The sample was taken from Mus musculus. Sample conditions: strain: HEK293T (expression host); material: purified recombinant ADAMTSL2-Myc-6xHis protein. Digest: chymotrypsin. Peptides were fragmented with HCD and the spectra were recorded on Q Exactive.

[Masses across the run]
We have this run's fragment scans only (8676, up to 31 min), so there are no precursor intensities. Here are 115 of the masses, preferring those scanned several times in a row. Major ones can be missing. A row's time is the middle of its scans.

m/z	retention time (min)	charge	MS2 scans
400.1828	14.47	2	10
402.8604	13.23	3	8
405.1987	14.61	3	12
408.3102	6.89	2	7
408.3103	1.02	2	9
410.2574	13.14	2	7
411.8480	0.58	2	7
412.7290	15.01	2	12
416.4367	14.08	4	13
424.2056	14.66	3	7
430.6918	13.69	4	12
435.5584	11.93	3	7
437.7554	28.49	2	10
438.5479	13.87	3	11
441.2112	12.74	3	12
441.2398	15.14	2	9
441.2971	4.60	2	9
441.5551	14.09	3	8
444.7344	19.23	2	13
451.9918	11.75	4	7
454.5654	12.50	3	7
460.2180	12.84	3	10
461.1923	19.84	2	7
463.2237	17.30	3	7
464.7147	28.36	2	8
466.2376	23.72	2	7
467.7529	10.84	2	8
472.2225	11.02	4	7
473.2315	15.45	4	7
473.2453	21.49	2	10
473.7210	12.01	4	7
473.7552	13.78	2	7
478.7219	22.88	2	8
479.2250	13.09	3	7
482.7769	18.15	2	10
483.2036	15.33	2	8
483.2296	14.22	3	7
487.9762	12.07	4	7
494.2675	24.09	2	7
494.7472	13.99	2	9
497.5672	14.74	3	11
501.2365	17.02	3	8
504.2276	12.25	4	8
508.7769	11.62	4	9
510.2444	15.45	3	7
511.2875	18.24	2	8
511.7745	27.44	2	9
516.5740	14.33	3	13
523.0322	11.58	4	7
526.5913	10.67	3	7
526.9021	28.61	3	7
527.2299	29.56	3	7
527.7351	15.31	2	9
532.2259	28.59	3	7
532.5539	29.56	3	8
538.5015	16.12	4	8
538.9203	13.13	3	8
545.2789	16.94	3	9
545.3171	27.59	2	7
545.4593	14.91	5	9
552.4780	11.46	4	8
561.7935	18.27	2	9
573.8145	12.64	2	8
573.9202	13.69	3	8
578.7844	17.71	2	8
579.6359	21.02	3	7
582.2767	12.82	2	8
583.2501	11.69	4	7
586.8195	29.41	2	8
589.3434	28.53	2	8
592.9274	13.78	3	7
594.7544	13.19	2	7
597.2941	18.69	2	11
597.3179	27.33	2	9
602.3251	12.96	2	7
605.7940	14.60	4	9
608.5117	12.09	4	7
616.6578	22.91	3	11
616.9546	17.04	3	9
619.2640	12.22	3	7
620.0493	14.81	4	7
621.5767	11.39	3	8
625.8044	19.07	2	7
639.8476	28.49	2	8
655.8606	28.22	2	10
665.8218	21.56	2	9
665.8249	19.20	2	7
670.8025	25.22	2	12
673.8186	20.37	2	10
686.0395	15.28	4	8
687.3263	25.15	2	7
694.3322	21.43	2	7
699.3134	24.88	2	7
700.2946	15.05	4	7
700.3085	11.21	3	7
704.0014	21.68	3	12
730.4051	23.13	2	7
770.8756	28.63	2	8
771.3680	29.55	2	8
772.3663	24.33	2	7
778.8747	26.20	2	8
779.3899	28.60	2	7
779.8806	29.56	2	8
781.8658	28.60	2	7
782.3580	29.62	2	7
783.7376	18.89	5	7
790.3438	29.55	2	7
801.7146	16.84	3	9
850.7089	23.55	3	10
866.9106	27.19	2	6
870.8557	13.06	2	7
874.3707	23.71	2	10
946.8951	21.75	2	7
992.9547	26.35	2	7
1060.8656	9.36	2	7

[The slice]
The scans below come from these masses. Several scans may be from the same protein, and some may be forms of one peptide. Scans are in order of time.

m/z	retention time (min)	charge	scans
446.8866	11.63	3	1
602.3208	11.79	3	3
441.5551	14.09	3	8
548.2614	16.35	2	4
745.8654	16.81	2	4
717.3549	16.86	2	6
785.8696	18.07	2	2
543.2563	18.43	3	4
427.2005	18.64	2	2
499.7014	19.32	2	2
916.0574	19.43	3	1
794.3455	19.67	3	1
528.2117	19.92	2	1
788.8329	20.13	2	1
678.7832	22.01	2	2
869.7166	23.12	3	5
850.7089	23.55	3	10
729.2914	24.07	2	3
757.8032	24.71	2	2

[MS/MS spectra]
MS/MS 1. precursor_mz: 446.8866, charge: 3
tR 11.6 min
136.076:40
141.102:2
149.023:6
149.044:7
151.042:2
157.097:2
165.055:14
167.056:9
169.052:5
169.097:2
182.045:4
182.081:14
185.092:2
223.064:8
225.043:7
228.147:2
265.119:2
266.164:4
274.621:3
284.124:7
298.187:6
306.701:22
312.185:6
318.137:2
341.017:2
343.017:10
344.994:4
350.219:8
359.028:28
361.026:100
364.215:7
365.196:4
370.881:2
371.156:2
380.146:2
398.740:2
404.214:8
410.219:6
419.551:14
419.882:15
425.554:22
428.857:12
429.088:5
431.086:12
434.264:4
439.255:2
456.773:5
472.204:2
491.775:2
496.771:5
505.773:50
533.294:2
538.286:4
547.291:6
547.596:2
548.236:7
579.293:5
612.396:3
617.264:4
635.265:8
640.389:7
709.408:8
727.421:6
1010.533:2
Sequence: ARKQGVSPADM(ox)Y
Confidence: good
Fragment annotation: 505.773 = b(10)++, 136.076 = imm(Y), 425.554 = p-CH4SO+++, 182.081 = y(1)+, 709.408 = b(7)-H2O+, 635.265 = y(6)-CH4SO+, 284.124 = int PAD, 548.236 = y(5)-CH4SO+, 364.215 = b(7)++, 640.389 = b(6)+, 727.421 = b(7)+, 312.185 = b(6)-NH3++, 496.771 = b(10)-H2O++, 579.293 = b(11)++, 612.396 = a(6)+, 371.156 = int SPAD, 439.255 = b(9)-H2O++, 228.147 = b(2)+, 380.146 = y(3)-CH4SO+, 1010.533 = b(10)+, 265.119 = y(2)-CH4SO+

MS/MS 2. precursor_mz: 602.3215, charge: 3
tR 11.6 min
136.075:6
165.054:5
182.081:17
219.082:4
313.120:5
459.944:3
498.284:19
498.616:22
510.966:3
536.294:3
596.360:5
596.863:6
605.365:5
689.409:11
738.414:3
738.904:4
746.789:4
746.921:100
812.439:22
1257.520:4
Sequence: TRPKARKQGVSPADMY
Confidence: good
Fragment annotation: 746.921 = b(14)++, 812.439 = b(15)++, 182.081 = y(1)+, 689.409 = b(13)++, 136.075 = imm(Y), 596.863 = b(11)-H2O++ M+1, 313.120 = y(2)+, 605.365 = b(11)++, 596.360 = b(11)-H2O++, 738.414 = b(14)-NH3++

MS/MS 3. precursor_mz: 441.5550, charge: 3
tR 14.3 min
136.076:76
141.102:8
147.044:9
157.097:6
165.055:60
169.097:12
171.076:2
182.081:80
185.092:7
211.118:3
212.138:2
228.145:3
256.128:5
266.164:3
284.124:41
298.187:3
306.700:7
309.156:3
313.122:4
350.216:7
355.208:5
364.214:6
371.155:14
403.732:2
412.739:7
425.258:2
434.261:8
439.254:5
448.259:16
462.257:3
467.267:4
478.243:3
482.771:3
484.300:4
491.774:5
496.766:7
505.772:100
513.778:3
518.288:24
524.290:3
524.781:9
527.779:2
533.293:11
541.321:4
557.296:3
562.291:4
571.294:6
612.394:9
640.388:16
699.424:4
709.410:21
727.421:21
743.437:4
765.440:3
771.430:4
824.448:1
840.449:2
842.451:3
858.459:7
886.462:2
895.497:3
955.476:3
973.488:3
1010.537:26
Relative to scan 1, this peptide measures about 15.99 Da lighter. The peaks in common include that scan's b(2)+, b(6)+, b(7)+, b(7)++, b(10)+, b(10)++ and y(1)+. Shifted by that mass, divided by the ion's charge: scan 1's b(11)++ to 571.294.
Sequence: ARKQGVSPADMY
Confidence: firm
Fragment annotation: 505.772 = b(10)++, 182.081 = y(1)+, 136.076 = imm(Y), 284.124 = int PAD, 1010.537 = b(10)+, 727.421 = b(7)+, 709.410 = b(7)-H2O+, 640.388 = b(6)+, 448.259 = b(9)++, 371.155 = int SPAD, 169.097 = int PA, 612.394 = a(6)+, 141.102 = int PA-CO, 496.766 = b(10)-H2O++, 185.092 = int SP, 412.739 = b(8)++, 157.097 = int GV, 571.294 = b(11)++, 364.214 = b(7)++, 439.254 = b(9)-H2O++, 256.128 = int SPA, 355.208 = b(7)-H2O++, 313.122 = y(2)+, 699.424 = a(7)+, 484.300 = b(4)+, 562.291 = b(11)-H2O++, 541.321 = b(5)+, 228.145 = b(2)+, 211.118 = b(2)-NH3+, 524.290 = b(5)-NH3+, 403.732 = b(8)-H2O++

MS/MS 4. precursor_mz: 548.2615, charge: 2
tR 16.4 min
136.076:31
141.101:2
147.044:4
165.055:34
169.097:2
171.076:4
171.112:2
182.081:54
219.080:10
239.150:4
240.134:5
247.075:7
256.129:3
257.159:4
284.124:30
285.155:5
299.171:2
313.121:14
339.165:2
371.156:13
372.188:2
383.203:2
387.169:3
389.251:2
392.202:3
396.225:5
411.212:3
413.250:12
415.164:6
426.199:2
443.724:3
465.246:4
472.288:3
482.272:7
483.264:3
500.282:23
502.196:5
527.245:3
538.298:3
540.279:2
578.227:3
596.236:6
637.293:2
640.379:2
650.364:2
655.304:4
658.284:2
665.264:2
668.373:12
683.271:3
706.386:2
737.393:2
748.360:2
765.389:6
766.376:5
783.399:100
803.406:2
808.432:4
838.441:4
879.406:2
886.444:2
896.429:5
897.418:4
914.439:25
Compared with scan 3, the neutral mass is about 227.13 Da lighter. Shared peaks include scan 3's y(1)+ and y(2)+. Moved by the same mass, divided by the ion's charge: scan 3's b(4)+ to 257.159 (b(2)+ here), b(6)+ to 413.250 (b(4)+ here), b(7)+ to 500.282 (b(5)+ here), b(8)++ to 299.171 (b(6)++ here), b(10)+ to 783.399 (b(8)+ here).
Sequence: KQGVSPADMY
Confidence: firm
Fragment annotation: 783.399 = b(8)+, 182.081 = y(1)+, 136.076 = imm(Y), 284.124 = int PAD, 914.439 = b(9)+, 500.282 = b(5)+, 313.121 = y(2)+, 371.156 = int SPAD, 413.250 = b(4)+, 668.373 = b(7)+, 219.080 = int DM-CO, 482.272 = b(5)-H2O+, 247.075 = int DM, 596.236 = y(5)+, 765.389 = b(8)-H2O+, 415.164 = int PADM, 396.225 = b(4)-NH3+, 896.429 = b(9)-H2O+, 285.155 = int QGV, 240.134 = b(2)-NH3+, 766.376 = b(8)-NH3+, 239.150 = b(2)-H2O+, 897.418 = b(9)-NH3+, 257.159 = b(2)+, 392.202 = b(8)++, 578.227 = y(5)-H2O+, 683.271 = y(6)+, 472.288 = a(5)+, 256.129 = int SPA, 169.097 = int PA, 650.364 = b(7)-H2O+, 886.444 = a(9)+, 640.379 = a(7)+, 299.171 = b(6)++, 665.264 = y(6)-H2O+, 141.101 = int PA-CO, 372.188 = int QGVS

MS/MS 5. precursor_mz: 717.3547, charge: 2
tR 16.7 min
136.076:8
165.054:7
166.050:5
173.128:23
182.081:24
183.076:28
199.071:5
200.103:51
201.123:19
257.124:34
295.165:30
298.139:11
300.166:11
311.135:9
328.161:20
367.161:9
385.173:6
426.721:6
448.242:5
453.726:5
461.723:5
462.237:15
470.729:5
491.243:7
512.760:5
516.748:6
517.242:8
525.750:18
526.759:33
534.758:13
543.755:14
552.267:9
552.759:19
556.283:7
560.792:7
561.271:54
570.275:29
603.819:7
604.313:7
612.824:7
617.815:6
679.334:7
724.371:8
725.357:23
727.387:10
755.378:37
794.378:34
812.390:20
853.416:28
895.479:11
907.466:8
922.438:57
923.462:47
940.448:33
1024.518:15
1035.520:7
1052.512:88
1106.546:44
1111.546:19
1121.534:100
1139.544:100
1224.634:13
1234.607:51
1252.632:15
Sequence: AQGAPRSSPAESLY
Confidence: firm
Fragment annotation: 1121.534 = b(12)-H2O+, 1139.544 = b(12)+, 1052.512 = b(11)+, 561.271 = b(12)-H2O++, 200.103 = b(2)+, 1234.607 = y(12)+, 923.462 = b(10)+, 1106.546 = y(10)+, 755.378 = b(8)+, 257.124 = b(3)+, 526.759 = b(11)++, 295.165 = y(2)+, 570.275 = b(12)++, 183.076 = b(2)-NH3+, 182.081 = y(1)+, 173.128 = int SL-CO, 328.161 = b(4)+, 1111.546 = a(12)+, 201.123 = int SL, 462.237 = b(10)++, 1024.518 = a(11)+, 1252.632 = b(13)+, 1224.634 = a(13)+, 298.139 = int PAE, 300.166 = a(4)+, 895.479 = a(10)+, 727.387 = a(8)+, 311.135 = b(4)-NH3+, 136.076 = imm(Y), 679.334 = y(6)+, 385.173 = int SPAE, 426.721 = b(9)++, 453.726 = b(10)-NH3++

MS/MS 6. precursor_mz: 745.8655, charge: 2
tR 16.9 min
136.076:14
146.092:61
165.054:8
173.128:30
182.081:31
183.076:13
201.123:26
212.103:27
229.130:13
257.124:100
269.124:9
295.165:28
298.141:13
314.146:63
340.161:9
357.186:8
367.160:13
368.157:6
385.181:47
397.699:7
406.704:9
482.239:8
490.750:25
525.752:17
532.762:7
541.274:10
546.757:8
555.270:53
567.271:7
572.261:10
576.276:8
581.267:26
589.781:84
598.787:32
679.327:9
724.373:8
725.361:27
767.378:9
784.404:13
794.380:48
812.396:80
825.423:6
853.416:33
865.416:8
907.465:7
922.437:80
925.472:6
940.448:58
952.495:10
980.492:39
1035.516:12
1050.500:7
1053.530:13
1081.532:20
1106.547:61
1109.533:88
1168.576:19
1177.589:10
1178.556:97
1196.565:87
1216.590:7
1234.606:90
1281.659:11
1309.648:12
Compared with scan 5, the neutral mass is about 57.02 Da heavier. Recurring here: that scan's y(1)+, y(2)+, y(6)+, y(10)+ and y(12)+. Shifted by that mass: that scan's b(2)+ to 257.124, b(3)+ to 314.146, b(4)+ to 385.181, b(8)+ to 812.396, b(10)+ to 980.492.
Sequence: (cam)-AQGAPRSSPAESLY
Confidence: fair
Fragment annotation: 257.124 = b(2)+, 1178.556 = b(12)-H2O+, 1234.606 = y(12)+, 1109.533 = b(11)+, 1196.565 = b(12)+, 589.781 = b(12)-H2O++, 812.396 = b(8)+, 314.146 = b(3)+, 1106.547 = y(10)+, 555.270 = b(11)++, 385.181 = b(4)+, 980.492 = b(10)+, 598.787 = b(12)++, 182.081 = y(1)+, 173.128 = int SL-CO, 295.165 = y(2)+, 201.123 = int SL, 490.750 = b(10)++, 1081.532 = a(11)+, 1168.576 = a(12)+, 136.076 = imm(Y), 229.130 = a(2)+, 784.404 = a(8)+, 298.141 = int PAE, 1309.648 = b(13)+, 1281.659 = a(13)+, 952.495 = a(10)+, 1177.589 = y(11)+, 679.327 = y(6)+, 406.704 = b(8)++, 546.757 = b(11)-NH3++, 357.186 = a(4)+, 482.239 = b(5)+, 1216.590 = y(12)-H2O+, 397.699 = b(8)-H2O++, 368.157 = b(4)-NH3+

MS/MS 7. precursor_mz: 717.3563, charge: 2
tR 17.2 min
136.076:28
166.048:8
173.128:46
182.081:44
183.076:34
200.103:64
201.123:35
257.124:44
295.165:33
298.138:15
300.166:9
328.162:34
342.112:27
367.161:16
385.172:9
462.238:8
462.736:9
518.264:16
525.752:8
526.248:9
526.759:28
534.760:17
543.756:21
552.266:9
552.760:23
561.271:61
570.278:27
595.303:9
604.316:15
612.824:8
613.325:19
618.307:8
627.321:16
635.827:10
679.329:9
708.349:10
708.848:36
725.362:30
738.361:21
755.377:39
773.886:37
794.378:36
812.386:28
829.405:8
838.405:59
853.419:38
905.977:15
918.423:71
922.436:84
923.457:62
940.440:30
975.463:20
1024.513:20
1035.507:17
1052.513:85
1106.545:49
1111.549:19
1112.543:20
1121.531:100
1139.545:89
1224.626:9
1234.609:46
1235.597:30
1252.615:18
Same precursor as scan 5 and at about the same time. The peaks in common include that scan's b(12)+, b(12)++, b(13)+, y(1)+, y(2)+, y(6)+, y(10)+ and y(12)+.
Sequence: AQGAPRSSPAESLY
Confidence: firm
Fragment annotation: 1121.531 = b(12)-H2O+, 1139.545 = b(12)+, 1052.513 = b(11)+, 200.103 = b(2)+, 561.271 = b(12)-H2O++, 1106.545 = y(10)+, 1234.609 = y(12)+, 173.128 = int SL-CO, 182.081 = y(1)+, 257.124 = b(3)+, 755.377 = b(8)+, 708.848 = p-NH3++, 201.123 = int SL, 183.076 = b(2)-NH3+, 328.162 = b(4)+, 295.165 = y(2)+, 1235.597 = b(13)-NH3+, 526.759 = b(11)++, 136.076 = imm(Y), 570.278 = b(12)++, 1024.513 = a(11)+, 1112.543 = a(12)+ M+1, 1111.549 = a(12)+, 1252.615 = b(13)+, 298.138 = int PAE, 708.349 = p-H2O++, 1224.626 = a(13)+, 385.172 = int SPAE, 300.166 = a(4)+, 462.736 = b(10)++ M+1, 679.329 = y(6)+, 618.307 = b(13)-NH3++, 462.238 = b(10)++

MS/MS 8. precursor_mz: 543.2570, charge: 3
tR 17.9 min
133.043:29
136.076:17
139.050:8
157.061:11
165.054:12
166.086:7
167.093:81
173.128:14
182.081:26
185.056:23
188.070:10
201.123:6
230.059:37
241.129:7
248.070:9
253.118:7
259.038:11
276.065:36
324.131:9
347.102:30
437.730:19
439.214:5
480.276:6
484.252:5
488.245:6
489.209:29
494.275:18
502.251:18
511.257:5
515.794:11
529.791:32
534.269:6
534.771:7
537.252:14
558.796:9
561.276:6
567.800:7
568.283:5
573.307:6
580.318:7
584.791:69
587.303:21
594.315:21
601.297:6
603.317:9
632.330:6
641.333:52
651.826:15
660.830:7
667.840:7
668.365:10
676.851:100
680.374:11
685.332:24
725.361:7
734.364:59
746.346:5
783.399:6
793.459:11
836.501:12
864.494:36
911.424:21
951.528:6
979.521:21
Sequence: C(cam)DALTRPEPVH(cam)EF
Confidence: tentative
Alternative assignments: C(cam)DALTRPEPVHE(cam)F, speculative
The peaks do not settle the modification site.
Fragment annotation, assuming the first: 676.851 = y(11)++, 584.791 = y(9)++, 734.364 = y(12)++, 641.333 = y(10)++, 276.065 = b(2)+, 347.102 = b(3)+, 133.043 = a(1)+, 489.209 = y(3)+, 685.332 = y(5)+, 911.424 = y(7)+, 537.252 = p-H2O+++, 248.070 = a(2)+, 324.131 = int H(cam)E, 725.361 = y(12)-H2O++, 667.840 = y(11)-H2O++, 166.086 = y(1)+, 534.771 = y(8)++ M+1, 534.269 = y(8)++, 561.276 = b(10)-H2O++, 632.330 = y(10)-H2O++, 746.346 = int PEPVH(cam)E, 484.252 = int TRPE

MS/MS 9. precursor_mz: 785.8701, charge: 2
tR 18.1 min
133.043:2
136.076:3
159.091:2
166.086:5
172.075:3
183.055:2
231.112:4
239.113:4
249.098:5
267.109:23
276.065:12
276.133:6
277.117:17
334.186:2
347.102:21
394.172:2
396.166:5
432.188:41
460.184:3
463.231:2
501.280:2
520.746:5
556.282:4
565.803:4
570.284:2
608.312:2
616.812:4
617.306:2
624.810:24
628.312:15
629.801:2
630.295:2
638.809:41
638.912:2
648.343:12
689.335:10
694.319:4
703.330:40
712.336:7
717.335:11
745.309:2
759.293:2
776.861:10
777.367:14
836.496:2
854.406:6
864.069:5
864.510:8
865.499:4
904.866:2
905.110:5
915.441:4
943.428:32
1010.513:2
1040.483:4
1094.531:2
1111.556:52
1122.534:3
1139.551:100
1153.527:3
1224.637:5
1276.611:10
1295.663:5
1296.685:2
Sequence: C(cam)DALTRPEPVHEF
Confidence: firm
Fragment annotation: 1139.551 = b(10)+, 1111.556 = y(9)+, 638.809 = b(11)++, 432.188 = y(3)+, 703.330 = b(12)++, 943.428 = b(8)+, 267.109 = int HE, 347.102 = b(3)+, 277.117 = y(2)-H2O+, 628.312 = y(5)+, 777.367 = p-H2O++ M+1, 276.065 = b(2)+, 648.343 = y(11)++, 717.335 = b(6)+, 776.861 = p-H2O++, 1276.611 = b(11)+, 689.335 = a(6)+, 854.406 = y(7)+, 166.086 = y(1)+, 520.746 = b(9)++, 1224.637 = y(10)+, 1295.663 = y(11)+, 249.098 = int HE-H2O, 556.282 = y(9)++, 239.113 = int HE-CO, 915.441 = a(8)+, 1040.483 = b(9)+, 694.319 = b(12)-H2O++, 1122.534 = b(10)-NH3+, 460.184 = b(4)+, 1094.531 = y(9)-NH3+, 630.295 = b(11)-NH3++, 629.801 = b(11)-H2O++, 334.186 = int PVH, 463.231 = int EPVH, 570.284 = b(10)++, 1010.513 = y(8)+, 133.043 = a(1)+

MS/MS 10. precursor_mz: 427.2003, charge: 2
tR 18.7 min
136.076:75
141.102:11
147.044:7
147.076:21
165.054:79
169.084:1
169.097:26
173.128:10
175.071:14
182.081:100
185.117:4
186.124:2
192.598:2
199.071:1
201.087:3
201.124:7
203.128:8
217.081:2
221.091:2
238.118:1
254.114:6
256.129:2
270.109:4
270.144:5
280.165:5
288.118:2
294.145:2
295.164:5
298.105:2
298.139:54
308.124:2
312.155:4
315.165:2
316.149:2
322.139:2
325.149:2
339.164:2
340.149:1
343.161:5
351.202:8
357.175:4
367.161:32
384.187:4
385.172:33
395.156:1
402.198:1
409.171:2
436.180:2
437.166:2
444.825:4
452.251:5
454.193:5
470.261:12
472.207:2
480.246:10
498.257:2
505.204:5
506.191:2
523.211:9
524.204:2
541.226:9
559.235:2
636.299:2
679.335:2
Relative to scan 5, this peptide measures about 580.31 Da lighter. Recurring here: that scan's y(1)+, y(2)+ and y(6)+. Shifted by that mass: scan 5's b(8)+ to 175.071 (b(2)+ here), b(10)+ to 343.161 (b(4)+ here), b(11)+ to 472.207 (b(5)+ here), b(12)+ to 559.235 (b(6)+ here).
Sequence: SSPAESLY
Confidence: firm
Fragment annotation: 182.081 = y(1)+, 136.076 = imm(Y), 298.139 = int PAE, 385.172 = int SPAE, 147.076 = a(2)+, 175.071 = b(2)+, 541.226 = b(6)-H2O+, 254.114 = b(3)-H2O+, 454.193 = b(5)-H2O+, 295.164 = y(2)+, 343.161 = b(4)+, 270.109 = int AES-H2O, 498.257 = int PAESL, 288.118 = int AES, 472.207 = b(5)+, 256.129 = int SPA, 679.335 = y(6)+, 559.235 = b(6)+, 325.149 = b(4)-H2O+, 315.165 = a(4)+, 238.118 = int SPA-H2O

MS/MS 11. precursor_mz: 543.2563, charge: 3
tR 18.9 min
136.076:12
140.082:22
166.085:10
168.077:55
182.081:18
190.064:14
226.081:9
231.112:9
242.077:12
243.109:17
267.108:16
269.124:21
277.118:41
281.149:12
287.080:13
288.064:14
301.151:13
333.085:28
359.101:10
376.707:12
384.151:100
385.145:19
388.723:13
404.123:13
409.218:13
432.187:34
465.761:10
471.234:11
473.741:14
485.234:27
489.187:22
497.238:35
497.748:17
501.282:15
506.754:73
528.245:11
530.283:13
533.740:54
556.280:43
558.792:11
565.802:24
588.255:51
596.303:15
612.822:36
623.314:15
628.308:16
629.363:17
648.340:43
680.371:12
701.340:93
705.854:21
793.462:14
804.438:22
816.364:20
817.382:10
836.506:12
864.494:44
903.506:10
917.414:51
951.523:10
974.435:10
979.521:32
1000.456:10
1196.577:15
Against scan 9, this peptide measures about 57.02 Da heavier. Recurring here: scan 9's y(1)+, y(3)+, y(5)+, y(9)++ and y(11)++. Moved by the same mass: that scan's b(2)+ to 333.085, b(3)+ to 404.123, b(8)+ to 1000.456, b(10)+ to 1196.577.
Sequence: (cam)-C(cam)DALTRPEPVHEF
Confidence: good
Fragment annotation: 648.340 = y(11)++, 556.280 = y(9)++, 277.118 = y(2)-H2O+, 612.822 = y(10)++, 497.238 = y(8)-NH3++, 432.187 = y(3)+, 333.085 = b(2)+, 705.854 = y(12)++, 628.308 = y(5)+, 1196.577 = b(10)+, 190.064 = a(1)+, 404.123 = b(3)+, 1000.456 = b(8)+, 166.085 = y(1)+

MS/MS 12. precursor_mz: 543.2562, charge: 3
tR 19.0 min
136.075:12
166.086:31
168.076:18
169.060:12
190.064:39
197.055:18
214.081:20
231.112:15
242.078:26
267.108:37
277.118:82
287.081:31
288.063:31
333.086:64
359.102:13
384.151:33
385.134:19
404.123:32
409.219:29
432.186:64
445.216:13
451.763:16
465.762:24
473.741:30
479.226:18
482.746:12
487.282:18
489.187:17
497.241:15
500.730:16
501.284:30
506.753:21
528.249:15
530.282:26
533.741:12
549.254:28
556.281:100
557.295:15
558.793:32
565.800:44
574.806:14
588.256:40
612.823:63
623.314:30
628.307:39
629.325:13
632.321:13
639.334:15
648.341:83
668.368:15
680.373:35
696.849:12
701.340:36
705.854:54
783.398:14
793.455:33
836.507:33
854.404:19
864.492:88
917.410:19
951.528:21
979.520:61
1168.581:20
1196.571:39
Same precursor as scan 11 and at about the same time. The peaks in common include scan 11's b(10)+, y(1)+, y(3)+, y(5)+, y(9)++, y(10)++, y(11)++ and y(12)++.
Sequence: (cam)-C(cam)DALTRPEPVHEF
Confidence: good
Fragment annotation: 556.281 = y(9)++, 648.341 = y(11)++, 277.118 = y(2)-H2O+, 432.186 = y(3)+, 333.086 = b(2)+, 612.823 = y(10)++, 705.854 = y(12)++, 190.064 = a(1)+, 628.307 = y(5)+, 1196.571 = b(10)+, 267.108 = int HE, 404.123 = b(3)+, 166.086 = y(1)+, 549.254 = b(9)++, 1168.581 = a(10)+, 854.404 = y(7)+, 500.730 = b(8)++, 639.334 = y(11)-H2O++, 497.241 = y(8)-NH3++, 696.849 = y(12)-H2O++

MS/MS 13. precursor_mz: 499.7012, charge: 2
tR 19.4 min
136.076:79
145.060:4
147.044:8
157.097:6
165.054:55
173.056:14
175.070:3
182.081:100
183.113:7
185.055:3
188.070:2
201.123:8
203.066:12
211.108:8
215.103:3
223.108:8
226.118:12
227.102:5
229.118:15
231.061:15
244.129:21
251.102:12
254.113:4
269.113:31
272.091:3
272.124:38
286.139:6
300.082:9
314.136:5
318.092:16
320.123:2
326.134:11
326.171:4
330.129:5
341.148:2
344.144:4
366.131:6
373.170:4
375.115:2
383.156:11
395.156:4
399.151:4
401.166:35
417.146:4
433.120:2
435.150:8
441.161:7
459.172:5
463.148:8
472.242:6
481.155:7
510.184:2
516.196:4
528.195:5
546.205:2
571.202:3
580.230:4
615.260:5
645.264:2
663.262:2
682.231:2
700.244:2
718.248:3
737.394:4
Sequence: DGVEVDDSY
Confidence: firm
Fragment annotation: 182.081 = y(1)+, 136.076 = imm(Y), 272.124 = b(3)+, 401.166 = b(4)+, 269.113 = y(2)+, 244.129 = a(3)+, 318.092 = int DDS, 231.061 = int DD, 229.118 = int VE, 173.056 = b(2)+, 203.066 = int DS, 251.102 = y(2)-H2O+, 326.134 = int EVD-H2O, 383.156 = b(4)-H2O+, 300.082 = int DDS-H2O, 211.108 = int VE-H2O, 201.123 = int VE-CO, 481.155 = y(4)-H2O+, 366.131 = y(3)-H2O+, 286.139 = int GVE, 157.097 = int GV, 459.172 = int EVDD, 615.260 = b(6)+, 330.129 = int VDD, 373.170 = a(4)+, 254.113 = b(3)-H2O+, 145.060 = a(2)+, 580.230 = y(5)-H2O+, 344.144 = int EVD, 185.055 = int DS-H2O, 215.103 = int VD, 175.070 = int DS-CO

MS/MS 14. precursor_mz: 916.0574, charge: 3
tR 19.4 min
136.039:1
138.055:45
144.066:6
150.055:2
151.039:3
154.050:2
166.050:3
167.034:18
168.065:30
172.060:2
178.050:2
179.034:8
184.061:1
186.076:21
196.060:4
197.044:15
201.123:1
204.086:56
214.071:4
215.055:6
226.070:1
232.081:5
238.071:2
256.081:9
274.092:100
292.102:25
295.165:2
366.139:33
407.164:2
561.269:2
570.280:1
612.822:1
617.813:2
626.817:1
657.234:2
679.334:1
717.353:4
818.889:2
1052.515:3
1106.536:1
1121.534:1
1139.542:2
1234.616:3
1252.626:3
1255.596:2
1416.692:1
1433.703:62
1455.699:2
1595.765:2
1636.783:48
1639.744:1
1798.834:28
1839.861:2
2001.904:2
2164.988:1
Sequence: AQGAPRSSPAESLY with O-linked sugar of composition HexNAc2Hex2NeuAc2 (+1312.455 Da) (unlocalised)
Confidence: good
Fragment annotation: 274.092 = NeuAc-H2O oxonium, 1433.703 = Y0+, 204.086 = HexNAc oxonium, 1636.783 = Y1+, 138.055 = HexNAc fragment oxonium, 366.139 = HexHexNAc oxonium, 168.065 = HexNAc-2H2O oxonium, 292.102 = NeuAc oxonium, 186.076 = HexNAc-H2O oxonium, 144.066 = HexNAc fragment oxonium, 717.353 = Y0++, 1234.616 = y(12)+, 1252.626 = b(13)+, 1052.515 = b(11)+, 657.234 = HexHexNAcNeuAc oxonium, 818.889 = Y1++, 561.269 = b(12)-H2O++, 1139.542 = b(12)+, 617.813 = y(12)++, 295.165 = y(2)+, 626.817 = b(13)++, 570.280 = b(12)++, 201.123 = int SL, 679.334 = y(6)+, 1121.534 = b(12)-H2O+, 1106.536 = y(10)+

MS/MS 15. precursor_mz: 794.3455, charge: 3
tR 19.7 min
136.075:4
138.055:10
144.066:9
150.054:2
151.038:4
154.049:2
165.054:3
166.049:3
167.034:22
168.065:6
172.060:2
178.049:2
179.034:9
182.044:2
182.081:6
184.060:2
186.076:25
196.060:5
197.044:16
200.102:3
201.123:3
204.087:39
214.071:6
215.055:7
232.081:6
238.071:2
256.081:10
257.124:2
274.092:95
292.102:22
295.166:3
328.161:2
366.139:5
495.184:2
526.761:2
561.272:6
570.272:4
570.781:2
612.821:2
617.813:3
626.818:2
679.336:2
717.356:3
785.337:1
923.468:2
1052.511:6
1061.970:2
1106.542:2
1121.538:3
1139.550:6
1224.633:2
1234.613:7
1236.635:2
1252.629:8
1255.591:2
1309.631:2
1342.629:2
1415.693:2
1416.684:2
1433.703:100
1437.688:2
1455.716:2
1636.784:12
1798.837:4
Sequence: AQGAPRSSPAESLY with O-linked sugar of composition HexNAc1Hex1NeuAc2 (+947.323 Da); the site is not settled
Confidence: good
Fragment annotation: 1433.703 = Y0+, 274.092 = NeuAc-H2O oxonium, 204.087 = HexNAc oxonium, 186.076 = HexNAc-H2O oxonium, 292.102 = NeuAc oxonium, 1636.784 = Y1+, 138.055 = HexNAc fragment oxonium, 144.066 = HexNAc fragment oxonium, 1252.629 = b(13)+, 1234.613 = y(12)+, 168.065 = HexNAc-2H2O oxonium, 561.272 = b(12)-H2O++, 1052.511 = b(11)+, 1139.550 = b(12)+, 182.081 = y(1)+, 366.139 = HexHexNAc oxonium, 136.075 = imm(Y), 570.272 = b(12)++, 1121.538 = b(12)-H2O+, 717.356 = Y0++, 617.813 = y(12)++, 295.166 = y(2)+, 200.102 = b(2)+, 201.123 = int SL, 1106.542 = y(10)+, 1224.633 = a(13)+, 526.761 = b(11)++, 257.124 = b(3)+, 679.336 = y(6)+, 923.468 = b(10)+, 626.818 = b(13)++, 328.161 = b(4)+

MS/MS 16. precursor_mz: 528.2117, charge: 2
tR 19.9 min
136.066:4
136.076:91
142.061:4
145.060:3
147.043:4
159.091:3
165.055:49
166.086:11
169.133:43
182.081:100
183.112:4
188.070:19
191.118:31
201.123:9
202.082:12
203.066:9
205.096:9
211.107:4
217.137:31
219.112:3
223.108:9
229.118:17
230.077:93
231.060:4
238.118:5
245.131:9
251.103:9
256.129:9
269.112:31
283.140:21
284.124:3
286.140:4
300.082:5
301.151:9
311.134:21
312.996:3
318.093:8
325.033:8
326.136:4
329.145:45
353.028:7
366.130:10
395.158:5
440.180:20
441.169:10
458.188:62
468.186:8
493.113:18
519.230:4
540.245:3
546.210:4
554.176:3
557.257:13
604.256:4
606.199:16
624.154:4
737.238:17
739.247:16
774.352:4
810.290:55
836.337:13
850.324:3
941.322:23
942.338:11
Relative to scan 13, the neutral mass is about 57.02 Da heavier. Shared peaks include scan 13's y(1)+ and y(2)+. Shifted by that mass: that scan's b(2)+ to 230.077, b(3)+ to 329.145, b(4)+ to 458.188.
Sequence: (cam)-DGVEVDDSY
Confidence: fair
Alternative assignments: D(cam)GVEVDDSY, speculative
The peaks do not settle the modification site.
Fragment annotation, assuming the first: 182.081 = y(1)+, 230.077 = b(2)+, 136.076 = imm(Y), 458.188 = b(4)+, 329.145 = b(3)+, 269.112 = y(2)+, 311.134 = b(3)-H2O+, 440.180 = b(4)-H2O+, 229.118 = int VE, 557.257 = b(5)+, 202.082 = a(2)+, 366.130 = y(3)-H2O+, 201.123 = int VE-CO, 301.151 = a(3)+, 203.066 = int DS, 251.103 = y(2)-H2O+, 318.093 = int DDS, 300.082 = int DDS-H2O, 231.060 = int DD, 211.107 = int VE-H2O, 286.140 = int GVE, 145.060 = a(1)+

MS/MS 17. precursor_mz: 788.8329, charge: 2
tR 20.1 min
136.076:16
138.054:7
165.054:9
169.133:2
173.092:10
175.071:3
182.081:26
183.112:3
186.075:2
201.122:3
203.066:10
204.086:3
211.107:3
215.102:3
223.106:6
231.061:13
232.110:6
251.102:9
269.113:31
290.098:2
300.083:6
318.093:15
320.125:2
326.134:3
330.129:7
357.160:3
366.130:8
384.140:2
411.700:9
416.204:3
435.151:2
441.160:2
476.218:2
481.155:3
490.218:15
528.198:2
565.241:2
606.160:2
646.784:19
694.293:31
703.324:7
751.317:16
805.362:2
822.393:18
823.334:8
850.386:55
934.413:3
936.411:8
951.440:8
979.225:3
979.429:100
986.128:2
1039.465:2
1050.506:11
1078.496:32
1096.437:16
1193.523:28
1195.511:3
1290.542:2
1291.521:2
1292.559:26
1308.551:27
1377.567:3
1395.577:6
Against scan 13, this peptide measures about 578.26 Da heavier. The peaks in common include that scan's y(1)+ and y(2)+. Moved by the same mass: scan 13's b(2)+ to 751.317 (b(6)+ here), b(3)+ to 850.386 (b(7)+ here), b(4)+ to 979.429 (b(8)+ here), b(6)+ to 1193.523 (b(10)+ here).
Sequence: C(cam)VRYDGVEVDDSY
Confidence: firm
Fragment annotation: 979.429 = b(8)+, 850.386 = b(7)+, 1078.496 = b(9)+, 269.113 = y(2)+, 694.293 = b(5)+, 1193.523 = b(10)+, 1308.551 = b(11)+, 182.081 = y(1)+, 822.393 = a(7)+, 136.076 = imm(Y), 751.317 = b(6)+, 318.093 = int DDS, 490.218 = b(8)++, 231.061 = int DD, 1050.506 = a(9)+, 203.066 = int DS, 251.102 = y(2)-H2O+, 951.440 = a(8)+, 366.130 = y(3)-H2O+, 330.129 = int VDD, 300.083 = int DDS-H2O, 232.110 = a(2)+, 1395.577 = b(12)+, 215.102 = int VD, 1377.567 = b(12)-H2O+, 416.204 = b(3)+, 175.071 = int DS-CO, 481.155 = y(4)-H2O+, 1290.542 = b(11)-H2O+, 1291.521 = b(11)-NH3+, 384.140 = y(3)+

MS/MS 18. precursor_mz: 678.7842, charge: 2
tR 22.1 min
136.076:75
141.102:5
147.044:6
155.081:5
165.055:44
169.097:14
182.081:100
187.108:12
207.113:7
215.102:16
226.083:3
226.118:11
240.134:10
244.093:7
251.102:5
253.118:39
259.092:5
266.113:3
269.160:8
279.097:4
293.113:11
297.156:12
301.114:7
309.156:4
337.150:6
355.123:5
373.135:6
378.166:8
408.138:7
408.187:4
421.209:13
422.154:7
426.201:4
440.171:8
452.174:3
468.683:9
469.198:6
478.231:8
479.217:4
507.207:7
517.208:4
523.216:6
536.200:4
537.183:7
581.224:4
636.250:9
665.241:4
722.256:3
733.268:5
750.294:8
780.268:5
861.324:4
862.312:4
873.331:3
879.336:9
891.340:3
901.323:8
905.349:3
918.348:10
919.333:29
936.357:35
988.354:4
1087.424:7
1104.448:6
Sequence: VDYEENEGPAAY
Confidence: firm
Fragment annotation: 182.081 = y(1)+, 136.076 = imm(Y), 253.118 = y(2)+, 936.357 = b(8)+, 919.333 = b(8)-NH3+, 215.102 = b(2)+, 169.097 = int PA, 421.209 = y(4)+, 297.156 = int GPAA, 187.108 = a(2)+, 293.113 = int YE, 226.118 = int GPA, 918.348 = b(8)-H2O+, 240.134 = int PAA, 636.250 = b(5)+, 879.336 = b(7)+, 478.231 = y(5)+, 378.166 = b(3)+, 750.294 = b(6)+, 507.207 = b(4)+, 422.154 = int YEE, 1087.424 = b(10)-NH3+, 537.183 = int DYEE, 408.138 = int DYE, 244.093 = int EN, 301.114 = int NEG, 373.135 = int EEN, 1104.448 = b(10)+, 141.102 = int PA-CO, 355.123 = int EEN-H2O, 733.268 = b(6)-NH3+, 251.102 = int DY-CO, 155.081 = int GP, 259.092 = int EE, 861.324 = b(7)-H2O+, 279.097 = int DY, 862.312 = b(7)-NH3+, 536.200 = int YEEN, 226.083 = int EN-H2O

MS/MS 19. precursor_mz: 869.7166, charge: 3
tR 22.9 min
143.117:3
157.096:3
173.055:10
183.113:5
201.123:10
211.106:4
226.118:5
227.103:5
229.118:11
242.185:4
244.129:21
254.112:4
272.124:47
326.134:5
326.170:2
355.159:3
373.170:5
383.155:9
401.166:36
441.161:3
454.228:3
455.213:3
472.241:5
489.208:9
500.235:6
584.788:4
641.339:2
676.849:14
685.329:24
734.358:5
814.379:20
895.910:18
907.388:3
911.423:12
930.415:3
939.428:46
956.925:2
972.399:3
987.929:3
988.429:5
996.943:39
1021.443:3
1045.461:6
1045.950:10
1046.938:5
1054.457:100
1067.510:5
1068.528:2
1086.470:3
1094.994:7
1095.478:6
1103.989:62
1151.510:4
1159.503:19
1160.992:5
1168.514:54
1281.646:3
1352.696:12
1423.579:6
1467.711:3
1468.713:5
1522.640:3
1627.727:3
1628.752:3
Compared with scan 13, the neutral mass is about 1608.74 Da heavier. Shared peaks include scan 13's b(2)+, b(3)+ and b(4)+.
Sequence: DGVEVDDSYC(cam)DALTRPEPVH(cam)EF
Confidence: tentative
Alternative assignments: DGVEVDDSYC(cam)DALTRPEPVHE(cam)F, speculative
The peaks do not settle the modification site.
Fragment annotation, assuming the first: 1054.457 = y(17)++, 1103.989 = y(18)++, 1168.514 = y(19)++, 272.124 = b(3)+, 939.428 = y(15)++, 996.943 = y(16)++, 401.166 = b(4)+, 685.329 = y(5)+, 244.129 = a(3)+, 814.379 = y(6)+, 1159.503 = y(19)-H2O++, 895.910 = y(14)++, 676.849 = y(11)++, 911.423 = y(7)+, 1352.696 = y(11)+, 229.118 = int VE, 201.123 = int VE-CO, 173.055 = b(2)+, 1045.950 = y(17)-NH3++, 489.208 = y(3)+, 383.155 = b(4)-H2O+, 1094.994 = y(18)-H2O++, 500.235 = b(5)+, 1045.461 = y(17)-H2O++, 1095.478 = y(18)-NH3++, 472.241 = a(5)+, 227.103 = int PE, 373.170 = a(4)+, 734.358 = y(12)++, 1468.713 = y(12)+ M+1, 988.429 = y(16)-NH3++, 254.112 = b(3)-H2O+, 211.106 = int VE-H2O, 584.788 = y(9)++, 1281.646 = y(10)+, 1467.711 = y(12)+, 987.929 = y(16)-H2O++, 930.415 = y(15)-H2O++, 157.096 = int GV, 641.339 = y(10)++, 326.170 = int EPV

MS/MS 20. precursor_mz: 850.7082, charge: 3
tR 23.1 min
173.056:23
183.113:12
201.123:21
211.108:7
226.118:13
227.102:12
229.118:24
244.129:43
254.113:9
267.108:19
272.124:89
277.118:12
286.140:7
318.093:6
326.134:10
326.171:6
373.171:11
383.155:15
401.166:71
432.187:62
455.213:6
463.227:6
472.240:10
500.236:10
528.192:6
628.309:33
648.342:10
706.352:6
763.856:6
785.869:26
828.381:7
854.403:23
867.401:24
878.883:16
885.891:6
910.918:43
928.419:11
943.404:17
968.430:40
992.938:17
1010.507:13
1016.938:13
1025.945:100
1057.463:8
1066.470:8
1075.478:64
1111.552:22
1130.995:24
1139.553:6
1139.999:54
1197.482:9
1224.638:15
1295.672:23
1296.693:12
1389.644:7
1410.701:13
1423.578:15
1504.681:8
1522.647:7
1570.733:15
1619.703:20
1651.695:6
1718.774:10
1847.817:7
Against scan 11, this peptide measures about 922.36 Da heavier. The peaks in common include that scan's y(3)+, y(5)+ and y(11)++.
Sequence: DGVEVDDSYC(cam)DALTRPEPVHEF
Confidence: firm
Fragment annotation: 1025.945 = y(17)++, 272.124 = b(3)+, 401.166 = b(4)+, 1075.478 = y(18)++, 432.187 = y(3)+, 1139.999 = y(19)++, 910.918 = y(15)++, 244.129 = a(3)+, 968.430 = y(16)++, 628.309 = y(5)+, 785.869 = y(13)++, 229.118 = int VE, 1130.995 = y(19)-H2O++, 867.401 = y(14)++, 173.056 = b(2)+, 1295.672 = y(11)+, 854.403 = y(7)+, 1111.552 = y(9)+, 201.123 = int VE-CO, 267.108 = int HE, 383.155 = b(4)-H2O+, 1224.638 = y(10)+, 1570.733 = y(13)+, 1016.938 = y(17)-H2O++, 1010.507 = y(8)+, 1410.701 = y(12)+, 227.102 = int PE, 277.118 = y(2)-H2O+, 373.171 = a(4)+, 648.342 = y(11)++, 500.236 = b(5)+, 472.240 = a(5)+, 254.113 = b(3)-H2O+, 1066.470 = y(18)-H2O++, 211.108 = int VE-H2O, 286.140 = int GVE, 318.093 = int DDS, 326.171 = int EPV, 463.227 = int EPVH

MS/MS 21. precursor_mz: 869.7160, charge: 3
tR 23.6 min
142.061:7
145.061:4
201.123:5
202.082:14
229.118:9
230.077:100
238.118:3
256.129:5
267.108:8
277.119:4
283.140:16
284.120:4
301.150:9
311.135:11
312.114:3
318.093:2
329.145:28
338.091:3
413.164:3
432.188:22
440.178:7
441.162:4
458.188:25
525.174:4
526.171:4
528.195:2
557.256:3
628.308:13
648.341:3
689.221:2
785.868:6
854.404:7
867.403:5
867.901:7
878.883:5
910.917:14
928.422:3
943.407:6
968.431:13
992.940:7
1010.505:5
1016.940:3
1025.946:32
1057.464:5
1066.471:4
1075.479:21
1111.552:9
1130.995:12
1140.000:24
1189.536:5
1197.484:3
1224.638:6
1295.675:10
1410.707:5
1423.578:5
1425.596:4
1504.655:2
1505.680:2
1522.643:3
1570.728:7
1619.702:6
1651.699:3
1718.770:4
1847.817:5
Sequence: (cam)-DGVEVDDSYC(cam)DALTRPEPVHEF
Confidence: tentative
Alternative assignments: D(cam)GVEVDDSYC(cam)DALTRPEPVHEF, speculative
The peaks do not settle the modification site.
Fragment annotation, assuming the first: 230.077 = b(2)+, 1025.946 = y(17)++, 329.145 = b(3)+, 458.188 = b(4)+, 1140.000 = y(19)++, 432.188 = y(3)+, 1075.479 = y(18)++, 202.082 = a(2)+, 910.917 = y(15)++, 628.308 = y(5)+, 968.431 = y(16)++, 1130.995 = y(19)-H2O++, 311.135 = b(3)-H2O+, 1295.675 = y(11)+, 229.118 = int VE, 301.150 = a(3)+, 1111.552 = y(9)+, 267.108 = int HE, 854.404 = y(7)+, 440.178 = b(4)-H2O+, 867.901 = y(14)++ M+1, 1570.728 = y(13)+, 785.868 = y(13)++, 1224.638 = y(10)+, 1010.505 = y(8)+, 1410.707 = y(12)+, 1189.536 = y(20)++, 201.123 = int VE-CO, 867.403 = y(14)++, 145.061 = a(1)+, 277.119 = y(2)-H2O+, 1066.471 = y(18)-H2O++, 1016.940 = y(17)-H2O++, 648.341 = y(11)++, 557.256 = b(5)+, 318.093 = int DDS

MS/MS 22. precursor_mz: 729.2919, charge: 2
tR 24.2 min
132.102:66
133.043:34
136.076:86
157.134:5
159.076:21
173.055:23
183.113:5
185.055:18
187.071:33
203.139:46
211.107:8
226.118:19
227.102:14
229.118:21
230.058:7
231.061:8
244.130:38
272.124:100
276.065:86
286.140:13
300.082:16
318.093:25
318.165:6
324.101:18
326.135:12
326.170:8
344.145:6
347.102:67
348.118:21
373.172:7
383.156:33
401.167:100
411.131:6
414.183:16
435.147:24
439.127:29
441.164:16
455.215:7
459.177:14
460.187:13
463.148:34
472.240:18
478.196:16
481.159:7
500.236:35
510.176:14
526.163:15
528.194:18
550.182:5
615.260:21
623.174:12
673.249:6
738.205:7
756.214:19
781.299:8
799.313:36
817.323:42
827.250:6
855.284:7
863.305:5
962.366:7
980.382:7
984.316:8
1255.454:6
Against scan 13, the neutral mass is about 459.18 Da heavier. Recurring here: scan 13's b(2)+, b(3)+, b(4)+ and b(6)+.
Sequence: DGVEVDDSYC(cam)DAL
Confidence: firm
Fragment annotation: 272.124 = b(3)+, 401.167 = b(4)+, 136.076 = imm(Y), 276.065 = int C(cam)D, 347.102 = int C(cam)DA, 132.102 = y(1)+, 203.139 = y(2)+, 817.323 = b(8)+, 244.130 = a(3)+, 799.313 = b(8)-H2O+, 500.236 = b(5)+, 133.043 = imm(C(cam)), 187.071 = int DA, 383.156 = b(4)-H2O+, 439.127 = int YC(cam)D, 318.093 = int DDS, 173.055 = b(2)+, 229.118 = int VE, 159.076 = int DA-CO, 615.260 = b(6)+, 472.240 = a(5)+, 324.101 = int YC(cam), 478.196 = y(4)+, 300.082 = int DDS-H2O, 526.163 = int DSYC(cam), 286.140 = int GVE, 460.187 = y(4)-H2O+, 326.135 = int EVD-H2O, 211.107 = int VE-H2O, 231.061 = int DD, 373.172 = a(4)+, 962.366 = b(9)-H2O+, 980.382 = b(9)+, 481.159 = int DDSY, 411.131 = int SYC(cam), 318.165 = y(3)+, 344.145 = int EVD

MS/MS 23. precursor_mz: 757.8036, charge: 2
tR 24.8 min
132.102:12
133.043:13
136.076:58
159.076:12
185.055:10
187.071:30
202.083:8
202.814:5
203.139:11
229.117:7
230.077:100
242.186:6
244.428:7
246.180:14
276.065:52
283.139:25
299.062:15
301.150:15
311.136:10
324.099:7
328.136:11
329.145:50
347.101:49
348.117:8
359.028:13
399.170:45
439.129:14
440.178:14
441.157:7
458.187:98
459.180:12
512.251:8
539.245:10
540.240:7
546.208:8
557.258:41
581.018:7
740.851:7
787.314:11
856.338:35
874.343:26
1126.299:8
Against scan 22, this peptide measures about 57.02 Da heavier. Shared peaks include scan 22's y(1)+ and y(2)+. Moved by the same mass: scan 22's b(2)+ to 230.077, b(3)+ to 329.145, b(4)+ to 458.187, b(5)+ to 557.258, b(8)+ to 874.343.
Sequence: (cam)-DGVEVDDSYC(cam)DAL
Confidence: fair
Alternative assignments: D(cam)GVEVDDSYC(cam)DAL, speculative
The peaks do not settle the modification site.
Fragment annotation, assuming the first: 230.077 = b(2)+, 458.187 = b(4)+, 136.076 = imm(Y), 276.065 = int C(cam)D, 329.145 = b(3)+, 347.101 = int C(cam)DA, 557.258 = b(5)+, 856.338 = b(8)-H2O+, 187.071 = int DA, 874.343 = b(8)+, 301.150 = a(3)+, 440.178 = b(4)-H2O+, 439.129 = int YC(cam)D, 133.043 = imm(C(cam)), 132.102 = y(1)+, 159.076 = int DA-CO, 203.139 = y(2)+, 787.314 = b(7)+, 539.245 = b(5)-H2O+, 311.136 = b(3)-H2O+, 202.083 = a(2)+, 229.117 = int VE, 324.099 = int YC(cam)

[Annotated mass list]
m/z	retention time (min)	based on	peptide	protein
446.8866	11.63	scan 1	ARKQGVSPADM(ox)Y	Adamtsl2
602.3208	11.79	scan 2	TRPKARKQGVSPADMY	Adamtsl2
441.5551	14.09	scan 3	ARKQGVSPADMY	Adamtsl2
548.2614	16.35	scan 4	KQGVSPADMY	Adamtsl2
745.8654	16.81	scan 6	(cam)-AQGAPRSSPAESLY (uncertain)	Adamtsl2, if the peptide is right
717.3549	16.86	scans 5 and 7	AQGAPRSSPAESLY	Adamtsl2
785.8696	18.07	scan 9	C(cam)DALTRPEPVHEF	Adamtsl2
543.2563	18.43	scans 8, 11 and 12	(cam)-C(cam)DALTRPEPVHEF	Adamtsl2
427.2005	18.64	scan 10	SSPAESLY	Adamtsl2
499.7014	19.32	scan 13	DGVEVDDSY	Adamtsl2
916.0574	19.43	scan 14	AQGAPRSSPAESLY + O-linked sugar of composition HexNAc2Hex2NeuAc2 (+1312.455 Da) (site open)	Adamtsl2
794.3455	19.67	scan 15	AQGAPRSSPAESLY with O-linked sugar of composition HexNAc1Hex1NeuAc2 (+947.323 Da); the site is not settled	Adamtsl2
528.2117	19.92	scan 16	(cam)-DGVEVDDSY (uncertain)	Adamtsl2, if the peptide is right
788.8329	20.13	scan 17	C(cam)VRYDGVEVDDSY	Adamtsl2
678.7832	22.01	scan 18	VDYEENEGPAAY	Adamtsl2
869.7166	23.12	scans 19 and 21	DGVEVDDSYC(cam)DALTRPEPVH(cam)EF (uncertain)	Adamtsl2, if the peptide is right
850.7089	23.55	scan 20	DGVEVDDSYC(cam)DALTRPEPVHEF	Adamtsl2
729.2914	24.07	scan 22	DGVEVDDSYC(cam)DAL	Adamtsl2
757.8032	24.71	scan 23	(cam)-DGVEVDDSYC(cam)DAL (uncertain)	Adamtsl2, if the peptide is right

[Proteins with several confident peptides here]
- Scans 1, 2, 3, 4, 5, 7, 9, 10, 11, 12, 13, 14, 15, 17, 18, 20 and 22: 11 peptides of ADAMTS-like protein 2 (Adamtsl2, Q7TSK7). These scans cover residues 490-515, 557-572 and 597-622 of its 957 residues. Scans 6, 8, 16, 19, 21 and 23 may belong here too.